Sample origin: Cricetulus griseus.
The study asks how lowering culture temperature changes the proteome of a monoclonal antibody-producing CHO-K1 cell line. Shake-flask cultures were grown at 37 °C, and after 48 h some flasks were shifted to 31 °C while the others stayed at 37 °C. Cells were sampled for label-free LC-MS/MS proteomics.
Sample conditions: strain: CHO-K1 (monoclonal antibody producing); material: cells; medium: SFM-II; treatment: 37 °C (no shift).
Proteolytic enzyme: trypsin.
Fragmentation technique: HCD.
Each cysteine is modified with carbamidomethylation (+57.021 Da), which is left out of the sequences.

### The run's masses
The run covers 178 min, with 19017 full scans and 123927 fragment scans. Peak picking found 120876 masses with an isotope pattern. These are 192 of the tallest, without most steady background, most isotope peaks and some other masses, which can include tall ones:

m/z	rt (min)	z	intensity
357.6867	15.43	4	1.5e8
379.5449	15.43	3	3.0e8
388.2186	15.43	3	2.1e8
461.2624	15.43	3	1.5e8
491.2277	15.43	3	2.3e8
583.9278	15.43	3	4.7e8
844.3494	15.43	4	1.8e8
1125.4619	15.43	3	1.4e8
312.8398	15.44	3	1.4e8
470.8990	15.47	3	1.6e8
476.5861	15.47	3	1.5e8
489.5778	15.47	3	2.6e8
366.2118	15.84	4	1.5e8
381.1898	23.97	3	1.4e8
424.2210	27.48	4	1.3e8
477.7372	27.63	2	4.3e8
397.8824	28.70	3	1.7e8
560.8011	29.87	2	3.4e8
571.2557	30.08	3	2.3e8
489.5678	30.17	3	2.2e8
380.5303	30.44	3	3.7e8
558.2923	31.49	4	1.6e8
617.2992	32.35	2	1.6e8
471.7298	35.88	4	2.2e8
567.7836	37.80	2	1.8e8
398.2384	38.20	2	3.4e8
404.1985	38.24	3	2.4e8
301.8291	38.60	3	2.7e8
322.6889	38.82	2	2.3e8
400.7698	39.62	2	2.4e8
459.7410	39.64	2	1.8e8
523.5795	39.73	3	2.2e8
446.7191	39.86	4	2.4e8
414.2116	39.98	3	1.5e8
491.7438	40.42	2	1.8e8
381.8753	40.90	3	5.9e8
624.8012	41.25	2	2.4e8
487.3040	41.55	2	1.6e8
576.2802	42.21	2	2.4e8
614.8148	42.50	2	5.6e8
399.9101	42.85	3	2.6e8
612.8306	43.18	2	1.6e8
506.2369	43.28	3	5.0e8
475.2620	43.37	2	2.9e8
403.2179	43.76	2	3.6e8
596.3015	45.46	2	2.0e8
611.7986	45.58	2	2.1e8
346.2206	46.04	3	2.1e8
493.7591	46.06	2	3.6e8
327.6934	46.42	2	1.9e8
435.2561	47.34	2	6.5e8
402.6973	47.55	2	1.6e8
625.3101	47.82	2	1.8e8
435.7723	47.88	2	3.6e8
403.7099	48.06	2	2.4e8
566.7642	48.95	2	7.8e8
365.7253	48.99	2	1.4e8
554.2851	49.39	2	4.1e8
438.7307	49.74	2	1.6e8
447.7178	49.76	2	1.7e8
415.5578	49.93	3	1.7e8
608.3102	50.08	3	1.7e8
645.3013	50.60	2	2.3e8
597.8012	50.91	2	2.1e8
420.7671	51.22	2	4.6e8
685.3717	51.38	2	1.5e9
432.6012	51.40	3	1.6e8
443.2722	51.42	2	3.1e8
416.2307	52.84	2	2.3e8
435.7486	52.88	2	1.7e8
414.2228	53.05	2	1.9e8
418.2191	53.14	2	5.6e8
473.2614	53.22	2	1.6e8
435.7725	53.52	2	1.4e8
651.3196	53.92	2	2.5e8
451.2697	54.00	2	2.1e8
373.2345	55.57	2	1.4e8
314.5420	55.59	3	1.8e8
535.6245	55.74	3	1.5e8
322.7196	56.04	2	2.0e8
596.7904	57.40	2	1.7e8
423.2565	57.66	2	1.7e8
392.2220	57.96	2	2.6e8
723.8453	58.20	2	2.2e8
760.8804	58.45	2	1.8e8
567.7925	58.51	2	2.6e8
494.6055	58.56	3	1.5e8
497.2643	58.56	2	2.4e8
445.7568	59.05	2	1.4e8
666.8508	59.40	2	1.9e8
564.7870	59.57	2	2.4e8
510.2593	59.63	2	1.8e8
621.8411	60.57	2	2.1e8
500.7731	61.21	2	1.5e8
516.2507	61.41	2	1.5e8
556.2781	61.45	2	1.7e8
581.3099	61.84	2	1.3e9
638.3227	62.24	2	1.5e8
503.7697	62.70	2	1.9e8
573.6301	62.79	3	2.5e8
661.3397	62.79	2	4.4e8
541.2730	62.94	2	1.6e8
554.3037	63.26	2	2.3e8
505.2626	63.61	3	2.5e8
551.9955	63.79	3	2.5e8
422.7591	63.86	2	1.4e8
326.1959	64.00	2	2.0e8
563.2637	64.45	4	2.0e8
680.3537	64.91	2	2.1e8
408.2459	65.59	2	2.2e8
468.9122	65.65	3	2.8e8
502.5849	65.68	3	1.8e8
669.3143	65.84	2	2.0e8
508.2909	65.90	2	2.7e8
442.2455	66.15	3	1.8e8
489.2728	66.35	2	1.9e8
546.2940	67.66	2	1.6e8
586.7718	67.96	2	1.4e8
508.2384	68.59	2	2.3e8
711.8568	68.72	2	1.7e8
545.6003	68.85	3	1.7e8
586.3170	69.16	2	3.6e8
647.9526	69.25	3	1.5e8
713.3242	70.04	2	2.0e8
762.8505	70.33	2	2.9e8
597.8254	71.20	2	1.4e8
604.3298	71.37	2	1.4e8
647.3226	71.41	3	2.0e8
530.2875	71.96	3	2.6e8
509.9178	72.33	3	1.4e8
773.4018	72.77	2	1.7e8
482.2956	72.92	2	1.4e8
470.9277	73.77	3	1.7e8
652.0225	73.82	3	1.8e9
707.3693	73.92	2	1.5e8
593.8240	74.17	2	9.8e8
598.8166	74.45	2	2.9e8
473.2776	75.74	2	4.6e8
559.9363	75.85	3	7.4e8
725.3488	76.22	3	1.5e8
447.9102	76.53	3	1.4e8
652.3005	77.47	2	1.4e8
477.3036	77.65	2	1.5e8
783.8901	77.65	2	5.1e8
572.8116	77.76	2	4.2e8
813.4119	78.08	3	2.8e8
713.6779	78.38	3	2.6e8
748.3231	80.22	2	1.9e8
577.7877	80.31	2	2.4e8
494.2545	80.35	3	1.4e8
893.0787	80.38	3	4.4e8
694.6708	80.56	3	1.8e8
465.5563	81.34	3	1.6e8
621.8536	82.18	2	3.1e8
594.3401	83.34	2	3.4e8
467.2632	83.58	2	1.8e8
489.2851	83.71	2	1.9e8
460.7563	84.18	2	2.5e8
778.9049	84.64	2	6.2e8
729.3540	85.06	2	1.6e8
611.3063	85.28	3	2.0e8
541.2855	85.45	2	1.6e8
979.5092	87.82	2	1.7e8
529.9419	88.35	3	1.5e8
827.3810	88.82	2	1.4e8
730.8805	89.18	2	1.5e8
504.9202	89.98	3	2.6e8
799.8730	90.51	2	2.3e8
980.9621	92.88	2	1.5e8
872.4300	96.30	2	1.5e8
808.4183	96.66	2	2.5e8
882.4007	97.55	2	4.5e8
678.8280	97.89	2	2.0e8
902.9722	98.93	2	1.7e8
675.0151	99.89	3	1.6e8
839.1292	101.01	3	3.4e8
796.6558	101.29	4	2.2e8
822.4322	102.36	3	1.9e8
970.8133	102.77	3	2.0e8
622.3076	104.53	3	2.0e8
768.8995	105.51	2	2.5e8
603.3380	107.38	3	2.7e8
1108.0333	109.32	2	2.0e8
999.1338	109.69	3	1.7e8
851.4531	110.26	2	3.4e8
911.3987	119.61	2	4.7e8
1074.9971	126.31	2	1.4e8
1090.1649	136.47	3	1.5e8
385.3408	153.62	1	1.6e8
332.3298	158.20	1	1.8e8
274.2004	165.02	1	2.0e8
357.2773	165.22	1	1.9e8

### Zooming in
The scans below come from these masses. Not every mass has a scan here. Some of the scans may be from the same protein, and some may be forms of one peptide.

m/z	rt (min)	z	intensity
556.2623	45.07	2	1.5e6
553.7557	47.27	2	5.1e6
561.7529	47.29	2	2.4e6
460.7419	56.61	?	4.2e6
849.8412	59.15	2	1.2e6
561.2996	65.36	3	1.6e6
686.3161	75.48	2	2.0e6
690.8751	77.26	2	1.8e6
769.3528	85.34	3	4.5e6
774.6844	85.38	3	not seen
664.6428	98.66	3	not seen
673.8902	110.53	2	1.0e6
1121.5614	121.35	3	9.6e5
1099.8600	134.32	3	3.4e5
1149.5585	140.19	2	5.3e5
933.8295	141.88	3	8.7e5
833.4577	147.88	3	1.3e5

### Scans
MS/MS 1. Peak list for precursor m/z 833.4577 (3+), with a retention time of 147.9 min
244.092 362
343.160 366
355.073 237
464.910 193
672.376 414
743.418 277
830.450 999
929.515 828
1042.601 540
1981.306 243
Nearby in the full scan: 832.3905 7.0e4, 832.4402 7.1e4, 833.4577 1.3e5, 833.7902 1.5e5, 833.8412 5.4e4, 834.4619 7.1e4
Peptide: NEVFLDVIEAVNLLVSANGNVLR, probability 90%
Peak labels: 244.092 (b_2) | 343.160 (b_3) | 672.376 (y_6) | 743.418 (y_7) | 830.450 (y_8) | 929.515 (y_9) | 1042.601 (y_10)

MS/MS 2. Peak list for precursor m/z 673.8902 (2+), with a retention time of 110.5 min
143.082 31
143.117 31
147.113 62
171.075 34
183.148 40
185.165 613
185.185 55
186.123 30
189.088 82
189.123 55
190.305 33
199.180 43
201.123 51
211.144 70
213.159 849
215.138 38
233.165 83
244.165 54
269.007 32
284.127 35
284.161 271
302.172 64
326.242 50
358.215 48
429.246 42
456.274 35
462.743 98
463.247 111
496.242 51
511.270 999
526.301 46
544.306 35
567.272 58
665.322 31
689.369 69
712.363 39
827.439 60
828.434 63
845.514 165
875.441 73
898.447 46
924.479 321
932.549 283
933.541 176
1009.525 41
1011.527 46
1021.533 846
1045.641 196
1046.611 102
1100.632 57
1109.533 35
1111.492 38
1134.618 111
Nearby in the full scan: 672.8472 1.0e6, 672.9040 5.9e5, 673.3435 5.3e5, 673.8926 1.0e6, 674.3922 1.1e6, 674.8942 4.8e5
Peptide: IVIPPFLAYGEK, probability 99%
Peak labels: 147.113 (y_1) | 183.148 (IP-CO internal) | 185.165 (a_2) | 211.144 (IP internal) | 213.159 (b_2) | 326.242 (b_3) | 358.215 (PFL internal) | 429.246 (PFLA internal) | 462.743 (y_8++) | 463.247 (y_8++ 13C) | 496.242 (y_4) | 511.270 (y_9++) | 526.301 (PPFLA internal) | 567.272 (y_5) | 689.369 (PPFLAY internal) | 924.479 (y_8) | 1021.533 (y_9) | 1134.618 (y_10)

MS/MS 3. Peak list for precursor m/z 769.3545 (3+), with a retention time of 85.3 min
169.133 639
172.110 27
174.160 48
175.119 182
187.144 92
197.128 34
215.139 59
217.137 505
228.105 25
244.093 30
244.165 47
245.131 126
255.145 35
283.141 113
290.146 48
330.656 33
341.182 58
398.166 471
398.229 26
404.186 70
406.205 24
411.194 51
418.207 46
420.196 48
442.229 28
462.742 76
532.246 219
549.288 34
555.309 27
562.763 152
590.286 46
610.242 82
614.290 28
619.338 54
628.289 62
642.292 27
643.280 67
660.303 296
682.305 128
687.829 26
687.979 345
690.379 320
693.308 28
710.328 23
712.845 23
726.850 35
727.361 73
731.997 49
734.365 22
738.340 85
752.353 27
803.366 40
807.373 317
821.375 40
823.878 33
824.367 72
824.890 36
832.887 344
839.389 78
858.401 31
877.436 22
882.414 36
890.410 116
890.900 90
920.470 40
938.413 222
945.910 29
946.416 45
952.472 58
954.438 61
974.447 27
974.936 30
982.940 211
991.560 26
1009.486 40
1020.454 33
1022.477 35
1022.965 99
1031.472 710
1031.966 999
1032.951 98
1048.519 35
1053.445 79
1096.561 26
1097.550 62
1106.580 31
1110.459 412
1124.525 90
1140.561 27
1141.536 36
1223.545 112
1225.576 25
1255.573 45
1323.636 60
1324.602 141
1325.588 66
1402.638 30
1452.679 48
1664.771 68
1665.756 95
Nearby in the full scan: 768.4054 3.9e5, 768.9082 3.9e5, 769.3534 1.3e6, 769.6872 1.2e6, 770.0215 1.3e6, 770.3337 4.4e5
Peptide: LMPGQDPDKTIGDMFQNQDR, probability 99%
Peak labels: 175.119 (y_1) | 187.144 (TI-CO internal) | 197.128 (TI-H2O internal) | 215.139 (TI internal) | 217.137 (a_2) | 244.093 (QD internal) | 245.131 (b_2) | 283.141 (PGQ internal) | 290.146 (y_2) | 330.656 (y_5++) | 341.182 (PDK internal) | 398.166 (PGQD internal) | 404.186 (y_6++) | 418.207 (y_3) | 442.229 (PDKT internal) | 532.246 (y_4) | 555.309 (PDKTI internal) | 590.286 (b_11-NH3++) | 610.242 (PGQDPD internal) | 642.292 (b_6) | 643.280 (y_5-NH3) | 660.303 (y_5) | 687.979 (y_18+++) | 726.850 (y_12++) | 807.373 (y_6) | 823.878 (b_15++) | 824.367 (y_14-NH3++) | 832.887 (y_14++) | 890.410 (y_15++) | 938.413 (y_7) | 945.910 (y_16-NH3++) | 946.416 (y_16-NH3++ 13C) | 954.438 (y_16++) | 982.940 (y_17++) | 1022.477 (y_18-H2O++) | 1022.965 (y_18-NH3++) | 1031.472 (y_18++) | 1031.966 (y_18++ 13C) | 1053.445 (y_8) | 1110.459 (y_9) | 1223.545 (y_10) | 1324.602 (y_11) | 1452.679 (y_12) | 1664.771 (y_14)

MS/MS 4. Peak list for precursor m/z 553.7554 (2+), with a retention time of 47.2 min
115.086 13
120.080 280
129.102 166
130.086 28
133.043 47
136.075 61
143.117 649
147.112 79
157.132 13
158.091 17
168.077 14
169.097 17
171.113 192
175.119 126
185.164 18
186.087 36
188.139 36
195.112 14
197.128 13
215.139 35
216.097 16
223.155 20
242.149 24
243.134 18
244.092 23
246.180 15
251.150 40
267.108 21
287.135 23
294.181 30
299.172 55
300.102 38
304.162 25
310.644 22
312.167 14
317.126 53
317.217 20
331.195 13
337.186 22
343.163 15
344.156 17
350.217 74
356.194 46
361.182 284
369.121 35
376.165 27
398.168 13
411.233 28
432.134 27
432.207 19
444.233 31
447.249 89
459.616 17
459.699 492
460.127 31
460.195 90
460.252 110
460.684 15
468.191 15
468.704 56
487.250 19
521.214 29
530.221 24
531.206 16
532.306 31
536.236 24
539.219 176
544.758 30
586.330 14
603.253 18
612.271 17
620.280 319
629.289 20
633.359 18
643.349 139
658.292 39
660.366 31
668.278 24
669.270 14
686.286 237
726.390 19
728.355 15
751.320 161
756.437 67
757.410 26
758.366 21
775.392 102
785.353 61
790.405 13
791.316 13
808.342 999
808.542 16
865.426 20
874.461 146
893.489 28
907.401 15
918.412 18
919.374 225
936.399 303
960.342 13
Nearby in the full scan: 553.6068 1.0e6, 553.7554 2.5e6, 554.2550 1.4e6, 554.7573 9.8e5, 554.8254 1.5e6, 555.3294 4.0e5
Peptide: GLQGMCVGER, probability 99%
Peak labels: 133.043 (Imm-C(cam)) | 143.117 (a_2) | 158.091 (y_1-NH3) | 171.113 (b_2) | 175.119 (y_1) | 186.087 (QG internal) | 242.149 (LQ internal) | 287.135 (y_2-NH3) | 299.172 (b_3) | 304.162 (y_2) | 310.644 (y_5++) | 317.126 (QGM internal) | 344.156 (y_3-NH3) | 356.194 (b_4) | 361.182 (y_3) | 376.165 (y_6++) | 459.699 (y_8-H2O++) | 460.195 (y_8-NH3++) | 460.252 (y_4) | 468.704 (y_8++) | 603.253 (y_5-NH3) | 620.280 (y_5) | 751.320 (y_6) | 791.316 (y_7-NH3) | 808.342 (y_7) | 919.374 (y_8-NH3) | 936.399 (y_8)

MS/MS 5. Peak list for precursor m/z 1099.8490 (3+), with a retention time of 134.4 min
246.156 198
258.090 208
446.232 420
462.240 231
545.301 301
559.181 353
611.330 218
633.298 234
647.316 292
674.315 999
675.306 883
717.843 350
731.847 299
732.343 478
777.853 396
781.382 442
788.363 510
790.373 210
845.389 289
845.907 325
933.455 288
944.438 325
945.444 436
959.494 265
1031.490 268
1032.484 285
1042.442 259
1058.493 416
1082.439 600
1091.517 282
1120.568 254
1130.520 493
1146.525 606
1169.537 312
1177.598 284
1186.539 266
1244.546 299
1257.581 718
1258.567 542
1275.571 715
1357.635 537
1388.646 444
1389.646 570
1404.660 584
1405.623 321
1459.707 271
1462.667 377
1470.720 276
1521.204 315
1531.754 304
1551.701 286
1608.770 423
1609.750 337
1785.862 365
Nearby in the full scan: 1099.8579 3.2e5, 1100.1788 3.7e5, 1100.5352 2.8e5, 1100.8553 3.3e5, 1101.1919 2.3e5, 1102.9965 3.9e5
Peptide: PCGEDWLSHPLGIVQGFFAQNGVNPDWEK, probability 99%
Peak labels: 258.090 (b_2) | 462.240 (y_3) | 559.181 (b_5) | 674.315 (y_5) | 675.306 (b_12++) | 731.847 (b_13++) | 732.343 (b_13++ 13C) | 781.382 (b_14++) | 788.363 (y_6) | 944.438 (y_8) | 1058.493 (y_9) | 1082.439 (b_9) | 1169.537 (y_10-NH3) | 1186.539 (y_10) | 1257.581 (y_11) | 1404.660 (y_12) | 1462.667 (b_13) | 1551.701 (y_13) | 1608.770 (y_14)

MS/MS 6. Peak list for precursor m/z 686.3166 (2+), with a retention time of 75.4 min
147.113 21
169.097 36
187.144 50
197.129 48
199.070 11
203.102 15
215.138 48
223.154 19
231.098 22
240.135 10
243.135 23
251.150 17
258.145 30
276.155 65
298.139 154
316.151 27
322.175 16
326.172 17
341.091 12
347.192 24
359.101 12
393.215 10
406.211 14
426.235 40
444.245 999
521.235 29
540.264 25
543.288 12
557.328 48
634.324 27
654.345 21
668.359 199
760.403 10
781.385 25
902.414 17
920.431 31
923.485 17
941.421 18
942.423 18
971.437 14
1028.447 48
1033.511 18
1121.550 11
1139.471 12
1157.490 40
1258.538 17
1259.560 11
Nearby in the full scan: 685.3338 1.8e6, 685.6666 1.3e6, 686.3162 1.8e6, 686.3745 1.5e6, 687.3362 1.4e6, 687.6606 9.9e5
Peptide: LTESCFLDCVK, probability 99%
Peak labels: 147.113 (y_1) | 187.144 (a_2) | 197.129 (b_2-H2O) | 215.138 (b_2) | 326.172 (b_3-H2O) | 406.211 (y_3) | 521.235 (y_4) | 634.324 (y_5) | 781.385 (y_6) | 941.421 (y_7) | 942.423 (y_7 13C) | 1028.447 (y_8) | 1139.471 (y_9-H2O) | 1157.490 (y_9) | 1258.538 (y_10)

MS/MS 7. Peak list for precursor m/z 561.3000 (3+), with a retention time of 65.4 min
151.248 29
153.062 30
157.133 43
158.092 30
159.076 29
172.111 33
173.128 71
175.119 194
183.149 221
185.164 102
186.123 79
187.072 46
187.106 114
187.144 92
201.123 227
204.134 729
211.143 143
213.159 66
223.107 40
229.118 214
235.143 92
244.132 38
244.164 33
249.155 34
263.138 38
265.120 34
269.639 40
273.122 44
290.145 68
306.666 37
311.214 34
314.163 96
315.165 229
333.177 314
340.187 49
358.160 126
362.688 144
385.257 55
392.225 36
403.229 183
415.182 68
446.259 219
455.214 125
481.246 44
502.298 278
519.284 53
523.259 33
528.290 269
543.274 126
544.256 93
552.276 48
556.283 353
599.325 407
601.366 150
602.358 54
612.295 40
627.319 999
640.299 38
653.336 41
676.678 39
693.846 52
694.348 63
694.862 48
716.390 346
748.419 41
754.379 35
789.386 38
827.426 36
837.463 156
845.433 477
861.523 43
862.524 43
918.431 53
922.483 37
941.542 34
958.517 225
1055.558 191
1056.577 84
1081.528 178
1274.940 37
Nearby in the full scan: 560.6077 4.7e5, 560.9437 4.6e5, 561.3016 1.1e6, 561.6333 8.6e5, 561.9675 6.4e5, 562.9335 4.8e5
Peptide: RASPSGAPLEDVVIDR, probability 99%
Peak labels: 158.092 (b_3++) | 159.076 (AS internal) | 175.119 (y_1) | 183.149 (PL-CO internal) | 185.164 (VI-CO internal) | 201.123 (ID-CO internal) | 211.143 (PL internal) | 213.159 (VI internal) | 229.118 (ID internal) | 269.639 (b_6-H2O++) | 273.122 (y_2-NH3) | 290.145 (y_2) | 314.163 (b_7++) | 340.187 (PLE internal) | 358.160 (LED internal) | 362.688 (b_8++) | 403.229 (y_3) | 455.214 (PLED internal) | 481.246 (b_5-H2O) | 502.298 (y_4) | 519.284 (y_9-H2O++) | 528.290 (y_9++) | 556.283 (b_6) | 599.325 (a_7) | 601.366 (y_5) | 627.319 (b_7) | 716.390 (y_6) | 827.426 (y_7-H2O) | 837.463 (b_9) | 845.433 (y_7) | 958.517 (y_8) | 1081.528 (b_11)

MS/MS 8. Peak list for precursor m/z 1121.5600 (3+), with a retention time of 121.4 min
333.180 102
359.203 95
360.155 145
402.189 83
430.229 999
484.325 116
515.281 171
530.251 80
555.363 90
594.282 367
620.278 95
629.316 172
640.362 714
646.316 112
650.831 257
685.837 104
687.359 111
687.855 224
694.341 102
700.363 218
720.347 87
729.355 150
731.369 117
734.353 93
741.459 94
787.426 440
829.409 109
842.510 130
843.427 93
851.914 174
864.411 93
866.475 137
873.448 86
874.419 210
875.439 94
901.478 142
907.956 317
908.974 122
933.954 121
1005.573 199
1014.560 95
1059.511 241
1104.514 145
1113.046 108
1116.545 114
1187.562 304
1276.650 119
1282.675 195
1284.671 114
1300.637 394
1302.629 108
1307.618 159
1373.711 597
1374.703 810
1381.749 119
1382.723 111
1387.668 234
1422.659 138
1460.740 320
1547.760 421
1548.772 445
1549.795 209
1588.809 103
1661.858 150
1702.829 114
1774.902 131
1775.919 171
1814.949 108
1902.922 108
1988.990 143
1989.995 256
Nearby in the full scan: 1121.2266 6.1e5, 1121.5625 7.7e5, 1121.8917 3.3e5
Peptide: RLETEASSGQQLSSLN(+0.98)LSSPFDLNFPLPGEK, probability 65% / RLETEASSGQQLSSLNLSSPFDLNFPLPGEK with an M+1 precursor, probability 15% / other, probability 20%
Either deamidation, or the instrument picked a heavier isotope.
Peak labels (first sequence): 333.180 (y_3) | 360.155 (PFD internal) | 430.229 (y_4) | 530.251 (b_10++) | 594.282 (b_11++) | 629.316 (b_5) | 640.362 (y_6) | 650.831 (b_12++) | 685.837 (b_13-NH3++) | 687.359 (y_12++) | 694.341 (b_13++) | 700.363 (b_6) | 729.355 (b_14-NH3++) | 734.353 (PFDLNF internal) | 787.426 (y_7) | 851.914 (b_16++) | 874.419 (b_8) | 901.478 (y_8) | 1014.560 (y_9) | 1059.511 (b_10) | 1187.562 (b_11) | 1276.650 (y_11) | 1300.637 (b_12) | 1373.711 (y_12) | 1374.703 (y_12 13C) | 1387.668 (b_13) | 1460.740 (y_13) | 1547.760 (y_14) | 1548.772 (y_14 13C) | 1702.829 (b_16) | 1775.919 (y_16) | 1902.922 (b_18) | 1989.995 (b_19)

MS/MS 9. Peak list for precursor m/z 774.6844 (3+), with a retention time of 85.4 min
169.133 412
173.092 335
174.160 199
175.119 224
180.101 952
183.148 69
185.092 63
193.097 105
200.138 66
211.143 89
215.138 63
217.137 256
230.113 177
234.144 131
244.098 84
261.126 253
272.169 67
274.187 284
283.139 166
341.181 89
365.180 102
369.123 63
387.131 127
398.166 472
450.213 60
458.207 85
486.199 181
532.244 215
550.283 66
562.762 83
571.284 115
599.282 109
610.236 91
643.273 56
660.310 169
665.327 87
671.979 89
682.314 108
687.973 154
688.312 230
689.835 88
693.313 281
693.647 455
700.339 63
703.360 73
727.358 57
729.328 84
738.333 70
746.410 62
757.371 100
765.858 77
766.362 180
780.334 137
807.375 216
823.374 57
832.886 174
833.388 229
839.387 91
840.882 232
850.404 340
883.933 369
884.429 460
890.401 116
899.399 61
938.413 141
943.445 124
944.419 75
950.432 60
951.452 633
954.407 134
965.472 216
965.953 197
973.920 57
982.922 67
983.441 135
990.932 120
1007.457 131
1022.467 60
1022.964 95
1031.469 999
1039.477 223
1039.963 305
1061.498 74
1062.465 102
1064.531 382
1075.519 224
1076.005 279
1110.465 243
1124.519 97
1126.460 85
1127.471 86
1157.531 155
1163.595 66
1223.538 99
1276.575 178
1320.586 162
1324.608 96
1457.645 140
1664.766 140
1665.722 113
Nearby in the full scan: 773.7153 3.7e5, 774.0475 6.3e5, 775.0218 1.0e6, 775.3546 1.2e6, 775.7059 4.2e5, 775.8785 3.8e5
Relative to scan 3, the neutral mass is about 15.99 Da heavier. Shared peaks include scan 3's y_7, y_9, y_10, y_11, y_14, y_14++, y_15++ and y_18++. Shifted by that mass: that scan's b_2 to 261.126.
Peptide: LM(+15.99)PGQDPDKTIGDMFQNQDR, probability 99%
Peak labels: 175.119 (y_1) | 261.126 (b_2) | 283.139 (PGQ internal) | 341.181 (PDK internal) | 398.166 (PGQD internal) | 532.244 (y_4) | 643.273 (y_5-NH3) | 660.310 (y_5) | 807.375 (y_6) | 823.374 (b_15-NH3++) | 832.886 (y_14++) | 833.388 (y_14++ 13C) | 890.401 (y_15++) | 938.413 (y_7) | 944.419 (b_17-NH3++) | 1022.467 (y_18-H2O++) | 1022.964 (y_18-NH3++) | 1031.469 (y_18++) | 1110.465 (y_9) | 1223.538 (y_10) | 1324.608 (y_11) | 1664.766 (y_14)

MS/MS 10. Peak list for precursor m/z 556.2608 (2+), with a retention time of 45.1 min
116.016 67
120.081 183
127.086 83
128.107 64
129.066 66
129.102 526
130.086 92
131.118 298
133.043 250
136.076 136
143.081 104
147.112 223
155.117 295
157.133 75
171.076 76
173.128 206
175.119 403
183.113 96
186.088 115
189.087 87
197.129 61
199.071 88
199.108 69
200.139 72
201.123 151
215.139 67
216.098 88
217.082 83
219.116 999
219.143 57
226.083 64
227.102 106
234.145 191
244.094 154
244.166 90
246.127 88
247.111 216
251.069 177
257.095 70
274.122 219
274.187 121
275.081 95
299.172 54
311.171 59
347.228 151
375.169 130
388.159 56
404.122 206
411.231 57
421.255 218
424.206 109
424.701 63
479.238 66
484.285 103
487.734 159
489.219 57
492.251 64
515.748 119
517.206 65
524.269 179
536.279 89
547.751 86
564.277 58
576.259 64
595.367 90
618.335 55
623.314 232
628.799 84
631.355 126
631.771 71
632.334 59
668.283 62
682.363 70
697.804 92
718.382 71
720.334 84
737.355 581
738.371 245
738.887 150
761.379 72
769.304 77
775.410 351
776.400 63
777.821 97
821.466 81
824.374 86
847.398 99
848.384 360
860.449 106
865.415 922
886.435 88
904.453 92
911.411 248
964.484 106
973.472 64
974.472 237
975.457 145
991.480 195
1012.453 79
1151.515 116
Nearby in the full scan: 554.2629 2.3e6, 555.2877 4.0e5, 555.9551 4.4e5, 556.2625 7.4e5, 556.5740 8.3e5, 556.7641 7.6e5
Peptide: M(+15.99)VQNSDFVR, probability 99%
Peak labels: 120.081 (Imm-F) | 175.119 (y_1) | 183.113 (b_2-CH4SO) | 219.116 (a_2) | 247.111 (b_2) | 274.187 (y_2) | 311.171 (b_3-CH4SO) | 375.169 (b_3) | 421.255 (y_3) | 424.206 (y_7-H2O++) | 424.701 (y_7-NH3++) | 536.279 (y_4) | 547.751 (p-NH3++) | 623.314 (y_5) | 720.334 (y_6-NH3) | 737.355 (y_6) | 847.398 (y_7-H2O) | 848.384 (y_7-NH3) | 865.415 (y_7) | 964.484 (y_8)
Apparently also in the isolation window: LCNECSEGSFHLSK/3 at m/z 556.58, with 147.112 (y_1) | 234.145 (y_2) | 274.122 (b_2) | 347.228 (y_3) | 484.285 (y_4) | 517.206 (b_4) | 631.355 (y_5) | 775.410 (y_7) | 904.453 (y_8) | 991.480 (y_9) | 1151.515 (y_10)

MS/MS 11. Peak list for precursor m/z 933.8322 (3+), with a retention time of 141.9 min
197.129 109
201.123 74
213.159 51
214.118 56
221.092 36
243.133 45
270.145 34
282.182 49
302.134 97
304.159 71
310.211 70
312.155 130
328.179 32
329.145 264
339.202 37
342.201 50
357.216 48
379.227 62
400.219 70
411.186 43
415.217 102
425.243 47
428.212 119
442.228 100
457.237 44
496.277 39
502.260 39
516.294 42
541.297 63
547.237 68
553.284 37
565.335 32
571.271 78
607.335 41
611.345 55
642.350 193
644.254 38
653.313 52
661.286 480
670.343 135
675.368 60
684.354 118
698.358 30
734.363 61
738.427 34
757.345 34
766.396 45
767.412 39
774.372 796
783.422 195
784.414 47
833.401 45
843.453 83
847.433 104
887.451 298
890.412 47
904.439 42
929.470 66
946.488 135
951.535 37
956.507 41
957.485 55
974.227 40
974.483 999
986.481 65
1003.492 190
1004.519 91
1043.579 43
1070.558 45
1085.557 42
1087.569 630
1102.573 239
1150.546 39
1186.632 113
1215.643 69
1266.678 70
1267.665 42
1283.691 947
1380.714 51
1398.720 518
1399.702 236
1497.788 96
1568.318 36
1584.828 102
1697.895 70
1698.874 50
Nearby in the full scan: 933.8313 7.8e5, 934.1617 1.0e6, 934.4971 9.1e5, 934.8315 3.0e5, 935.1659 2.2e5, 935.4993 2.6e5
Peptide: VNDVLELYGVLSVDPVLSILNNEER, probability 99%
Peak labels: 197.129 (PV internal) | 201.123 (LS internal) | 213.159 (VL internal) | 214.118 (b_2) | 221.092 (YG internal) | 243.133 (LE internal) | 302.134 (SVD internal) | 304.159 (y_2) | 310.211 (PVL internal) | 312.155 (VDP internal) | 329.145 (b_3) | 342.201 (VLE internal) | 400.219 (a_4) | 411.186 (b_4-NH3) | 415.217 (LSVD internal) | 428.212 (b_4) | 442.228 (NDVL internal) | 541.297 (b_5) | 547.237 (y_4) | 642.350 (y_11++) | 644.254 (y_5-NH3) | 653.313 (b_6-NH3) | 661.286 (y_5) | 670.343 (b_6) | 757.345 (y_6-NH3) | 766.396 (b_7-NH3) | 774.372 (y_6) | 783.422 (b_7) | 887.451 (y_7) | 929.470 (b_8-NH3) | 946.488 (b_8) | 974.483 (y_8) | 986.481 (b_9-NH3) | 1003.492 (b_9) | 1070.558 (y_9-NH3) | 1085.557 (b_10-NH3) | 1087.569 (y_9) | 1102.573 (b_10) | 1186.632 (y_10) | 1215.643 (b_11) | 1266.678 (y_11-NH3) | 1283.691 (y_11) | 1380.714 (y_12-H2O) | 1398.720 (y_12) | 1497.788 (y_13) | 1584.828 (y_14) | 1697.895 (y_15)

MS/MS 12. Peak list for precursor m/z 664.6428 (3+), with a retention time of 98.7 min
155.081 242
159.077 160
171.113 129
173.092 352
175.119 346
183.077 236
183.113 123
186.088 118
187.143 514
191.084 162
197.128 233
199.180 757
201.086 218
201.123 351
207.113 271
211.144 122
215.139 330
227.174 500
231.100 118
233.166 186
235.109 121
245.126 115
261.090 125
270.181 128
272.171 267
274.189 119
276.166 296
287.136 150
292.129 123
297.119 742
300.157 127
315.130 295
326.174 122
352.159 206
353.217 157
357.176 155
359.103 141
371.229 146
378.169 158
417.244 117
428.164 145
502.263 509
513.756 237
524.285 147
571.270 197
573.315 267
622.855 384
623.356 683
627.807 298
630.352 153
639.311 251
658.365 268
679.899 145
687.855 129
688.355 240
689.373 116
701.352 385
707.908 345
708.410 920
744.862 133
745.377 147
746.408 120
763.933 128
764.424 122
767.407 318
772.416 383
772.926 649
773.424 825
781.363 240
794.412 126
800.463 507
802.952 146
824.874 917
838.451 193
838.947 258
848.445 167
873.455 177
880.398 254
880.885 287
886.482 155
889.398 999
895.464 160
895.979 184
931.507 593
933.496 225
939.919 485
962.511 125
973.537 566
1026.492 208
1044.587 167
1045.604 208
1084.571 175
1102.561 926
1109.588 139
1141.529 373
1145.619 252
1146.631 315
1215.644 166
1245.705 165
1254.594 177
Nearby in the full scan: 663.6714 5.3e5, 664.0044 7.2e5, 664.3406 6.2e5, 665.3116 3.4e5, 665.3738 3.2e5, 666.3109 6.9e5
Relative to scan 6, the neutral mass is about 620.29 Da heavier. Recurring here: scan 6's b_2. Shifted by that mass: scan 6's y_1 to 767.407 (y_6 here), y_3 to 1026.492 (y_8 here), y_4 to 1141.529 (y_9 here).
Peptide: LTESCFLDCVKDFTTR, probability 99%
Peak labels: 175.119 (y_1) | 187.143 (a_2) | 197.128 (b_2-H2O) | 215.139 (b_2) | 276.166 (y_2) | 326.174 (b_3-H2O) | 513.756 (y_8++) | 524.285 (y_4) | 571.270 (y_9++) | 627.807 (y_10++) | 639.311 (y_5) | 701.352 (y_11++) | 767.407 (y_6) | 781.363 (y_12++) | 824.874 (y_13++) | 880.398 (y_14-H2O++) | 880.885 (y_14-NH3++) | 889.398 (y_14++) | 939.919 (y_15++) | 1026.492 (y_8) | 1141.529 (y_9)

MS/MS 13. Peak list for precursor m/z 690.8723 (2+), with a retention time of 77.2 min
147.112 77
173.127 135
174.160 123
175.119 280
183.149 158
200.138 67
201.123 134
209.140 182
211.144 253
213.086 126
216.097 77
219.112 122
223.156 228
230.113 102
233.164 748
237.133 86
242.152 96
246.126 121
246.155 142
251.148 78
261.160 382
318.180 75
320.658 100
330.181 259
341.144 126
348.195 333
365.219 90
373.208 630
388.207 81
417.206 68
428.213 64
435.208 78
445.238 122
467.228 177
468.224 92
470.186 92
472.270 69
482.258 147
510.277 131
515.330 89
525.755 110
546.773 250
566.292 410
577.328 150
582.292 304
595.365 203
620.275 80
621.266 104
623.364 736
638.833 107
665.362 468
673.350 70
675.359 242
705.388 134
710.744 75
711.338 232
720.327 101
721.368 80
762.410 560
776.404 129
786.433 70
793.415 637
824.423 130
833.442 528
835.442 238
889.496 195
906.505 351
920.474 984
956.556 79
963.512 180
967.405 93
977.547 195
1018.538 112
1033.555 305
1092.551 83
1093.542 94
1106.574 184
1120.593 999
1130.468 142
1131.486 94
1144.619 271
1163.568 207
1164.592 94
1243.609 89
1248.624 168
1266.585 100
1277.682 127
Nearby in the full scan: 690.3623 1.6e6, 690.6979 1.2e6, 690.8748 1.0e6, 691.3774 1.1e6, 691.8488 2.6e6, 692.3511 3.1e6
Peptide: FLSLSAGQTTLSR, probability 99%
Peak labels: 175.119 (y_1) | 216.097 (SAG internal) | 233.164 (a_2) | 261.160 (b_2) | 330.181 (b_3-H2O) | 348.195 (b_3) | 577.328 (y_5) | 705.388 (y_6) | 762.410 (y_7) | 833.442 (y_8) | 920.474 (y_9) | 1033.555 (y_10) | 1120.593 (y_11)
Apparently also in the isolation window: RPGQALPDQEALQVVYER/3 at m/z 690.36, with 510.277 (b_5) | 566.292 (y_4) | 623.364 (b_6) | 665.362 (y_5) | 793.415 (y_6) | 835.442 (b_8) | 906.505 (y_7) | 1106.574 (y_9)

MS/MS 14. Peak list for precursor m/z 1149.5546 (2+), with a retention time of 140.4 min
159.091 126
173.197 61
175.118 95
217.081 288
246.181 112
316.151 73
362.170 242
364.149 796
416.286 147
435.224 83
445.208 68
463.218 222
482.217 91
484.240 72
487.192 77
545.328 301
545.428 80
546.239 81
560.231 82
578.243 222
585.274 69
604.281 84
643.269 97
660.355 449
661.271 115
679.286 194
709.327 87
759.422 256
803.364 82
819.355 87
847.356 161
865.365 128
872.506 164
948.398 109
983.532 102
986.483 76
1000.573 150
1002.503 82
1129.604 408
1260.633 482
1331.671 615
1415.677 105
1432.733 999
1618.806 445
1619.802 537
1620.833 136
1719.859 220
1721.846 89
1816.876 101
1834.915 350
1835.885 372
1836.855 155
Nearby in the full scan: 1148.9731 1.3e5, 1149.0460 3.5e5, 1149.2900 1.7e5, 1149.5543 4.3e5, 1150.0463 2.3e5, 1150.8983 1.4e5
Peptide: EAYVNANQARVSPSTSYTPSR, probability 60% / other, probability 40%
Peak labels: 175.118 (y_1) | 364.149 (b_3) | 435.224 (a_4) | 445.208 (b_4-H2O) | 463.218 (b_4) | 560.231 (b_5-NH3) | 1721.846 (y_16) | 1835.885 (y_17)

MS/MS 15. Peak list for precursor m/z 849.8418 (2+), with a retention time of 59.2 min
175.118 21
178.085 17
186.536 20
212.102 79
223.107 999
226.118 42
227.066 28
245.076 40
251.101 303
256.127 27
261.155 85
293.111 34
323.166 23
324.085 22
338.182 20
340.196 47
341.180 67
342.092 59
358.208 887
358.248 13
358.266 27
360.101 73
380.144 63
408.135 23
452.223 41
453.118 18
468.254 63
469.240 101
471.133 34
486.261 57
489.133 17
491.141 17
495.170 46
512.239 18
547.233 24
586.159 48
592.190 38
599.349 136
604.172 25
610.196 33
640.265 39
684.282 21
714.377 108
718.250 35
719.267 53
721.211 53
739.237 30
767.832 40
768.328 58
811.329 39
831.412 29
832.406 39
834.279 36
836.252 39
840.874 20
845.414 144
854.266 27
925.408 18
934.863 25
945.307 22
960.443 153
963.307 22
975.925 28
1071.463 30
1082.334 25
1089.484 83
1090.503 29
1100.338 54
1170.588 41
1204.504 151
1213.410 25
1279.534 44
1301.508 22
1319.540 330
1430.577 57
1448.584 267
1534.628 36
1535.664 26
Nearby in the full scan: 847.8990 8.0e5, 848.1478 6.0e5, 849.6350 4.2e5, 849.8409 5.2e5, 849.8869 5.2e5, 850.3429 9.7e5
Peptide: SYEDDEDMDLQPNK, probability 99%
Peak labels: 212.102 (PN internal) | 223.107 (a_2) | 226.118 (QP internal) | 227.066 (ED-H2O internal) | 245.076 (ED internal) | 251.101 (b_2) | 261.155 (y_2) | 293.111 (YE internal) | 340.196 (y_3-H2O) | 341.180 (y_3-NH3) | 342.092 (EDD-H2O internal) | 358.208 (y_3) | 360.101 (EDD internal) | 380.144 (b_3) | 408.135 (YED internal) | 468.254 (y_4-H2O) | 469.240 (y_4-NH3) | 486.261 (y_4) | 491.141 (DEDM internal) | 495.170 (b_4) | 592.190 (b_5-H2O) | 599.349 (y_5) | 610.196 (b_5) | 714.377 (y_6) | 739.237 (b_6) | 836.252 (b_7-H2O) | 845.414 (y_7) | 854.266 (b_7) | 960.443 (y_8) | 1071.463 (y_9-H2O) | 1082.334 (b_9-H2O) | 1089.484 (y_9) | 1100.338 (b_9) | 1204.504 (y_10) | 1213.410 (b_10) | 1319.540 (y_11) | 1430.577 (y_12-H2O) | 1448.584 (y_12)

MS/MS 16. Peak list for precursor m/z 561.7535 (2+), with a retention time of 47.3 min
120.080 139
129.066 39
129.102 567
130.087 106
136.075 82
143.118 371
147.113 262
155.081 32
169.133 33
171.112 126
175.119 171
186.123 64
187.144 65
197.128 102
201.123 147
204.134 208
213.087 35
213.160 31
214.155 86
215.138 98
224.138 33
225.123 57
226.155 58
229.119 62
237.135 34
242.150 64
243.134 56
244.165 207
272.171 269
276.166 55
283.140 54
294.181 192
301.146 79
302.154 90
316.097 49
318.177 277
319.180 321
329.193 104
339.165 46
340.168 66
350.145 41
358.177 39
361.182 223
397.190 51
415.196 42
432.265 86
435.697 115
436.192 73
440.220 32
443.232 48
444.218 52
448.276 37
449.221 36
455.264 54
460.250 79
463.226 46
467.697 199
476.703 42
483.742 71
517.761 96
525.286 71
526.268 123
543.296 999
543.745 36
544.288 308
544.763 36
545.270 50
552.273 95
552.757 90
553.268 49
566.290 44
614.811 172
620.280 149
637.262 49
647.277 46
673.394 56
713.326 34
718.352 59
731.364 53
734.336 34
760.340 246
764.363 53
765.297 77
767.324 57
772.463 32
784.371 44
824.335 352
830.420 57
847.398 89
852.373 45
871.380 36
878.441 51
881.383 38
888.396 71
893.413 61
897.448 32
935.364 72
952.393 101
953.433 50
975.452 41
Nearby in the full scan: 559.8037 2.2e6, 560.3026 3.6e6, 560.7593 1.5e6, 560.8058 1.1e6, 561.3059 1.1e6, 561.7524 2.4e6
Against scan 4, the neutral mass is about 16.00 Da heavier. Recurring here: that scan's b_2, y_1, y_3, y_4 and y_5. Shifted by that mass, divided by the ion's charge: scan 4's y_7 to 824.335, y_8 to 952.393, y_8++ to 476.703.
Peptide: GLQGM(+15.99)CVGER, probability 99%
Peak labels: 143.118 (a_2) | 171.112 (b_2) | 175.119 (y_1) | 339.165 (b_4-NH3) | 361.182 (y_3) | 460.250 (y_4) | 467.697 (y_8-H2O++) | 476.703 (y_8++) | 620.280 (y_5) | 760.340 (y_7-CH4SO) | 824.335 (y_7) | 888.396 (y_8-CH4SO) | 935.364 (y_8-NH3) | 952.393 (y_8)

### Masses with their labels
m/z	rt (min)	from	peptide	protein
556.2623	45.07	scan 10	M(+15.99)VQNSDFVR	Fkbp10
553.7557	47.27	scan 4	GLQGMCVGER	Fkbp10
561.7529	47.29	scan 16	GLQGM(+15.99)CVGER	Fkbp10
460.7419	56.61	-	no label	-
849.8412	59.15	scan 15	SYEDDEDMDLQPNK	Mcmbp
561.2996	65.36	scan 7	RASPSGAPLEDVVIDR	Fkbp10
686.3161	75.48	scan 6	LTESCFLDCVK	Timm9
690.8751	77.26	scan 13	FLSLSAGQTTLSR	Mcmbp
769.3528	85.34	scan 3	LMPGQDPDKTIGDMFQNQDR	Fkbp10
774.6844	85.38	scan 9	LM(+15.99)PGQDPDKTIGDMFQNQDR	Fkbp10
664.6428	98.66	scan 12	LTESCFLDCVKDFTTR	Timm9
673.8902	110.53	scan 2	IVIPPFLAYGEK	Fkbp10
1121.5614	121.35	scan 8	RLETEASSGQQLSSLN(+0.98)LSSPFDLNFPLPGEK (uncertain)	Mcmbp
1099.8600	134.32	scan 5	PCGEDWLSHPLGIVQGFFAQNGVNPDWEK	Mcmbp
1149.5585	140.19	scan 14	EAYVNANQARVSPSTSYTPSR (uncertain)	Mcmbp, if the peptide is right
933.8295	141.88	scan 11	VNDVLELYGVLSVDPVLSILNNEER	Mcmbp
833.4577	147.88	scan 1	NEVFLDVIEAVNLLVSANGNVLR	AP-1 complex subunit mu-1-like protein (A0A061IMF9)

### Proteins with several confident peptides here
- Scans 2, 3, 4, 7, 9, 10 and 16: 5 peptides of peptidylprolyl isomerase (Fkbp10, G3HLV1). These scans cover residues 32-47, 169-177, 228-239, 441-450 and 536-555 of its 581 residues.
- Scans 5, 8, 11, 13 and 15: 5 peptides of Mini-chromosome maintenance complex-binding protein (Mcmbp, A0A8C2QEH9). These scans cover residues 2-30, 167-180, 205-235, 252-276 and 602-614 of its 642 residues. Scan 14 may belong here too.
- Scans 6 and 12: 2 peptides of Mitochondrial import inner membrane translocase subunit (Timm9, G3IMX4). These scans cover residues 24-39 of its 89 residues.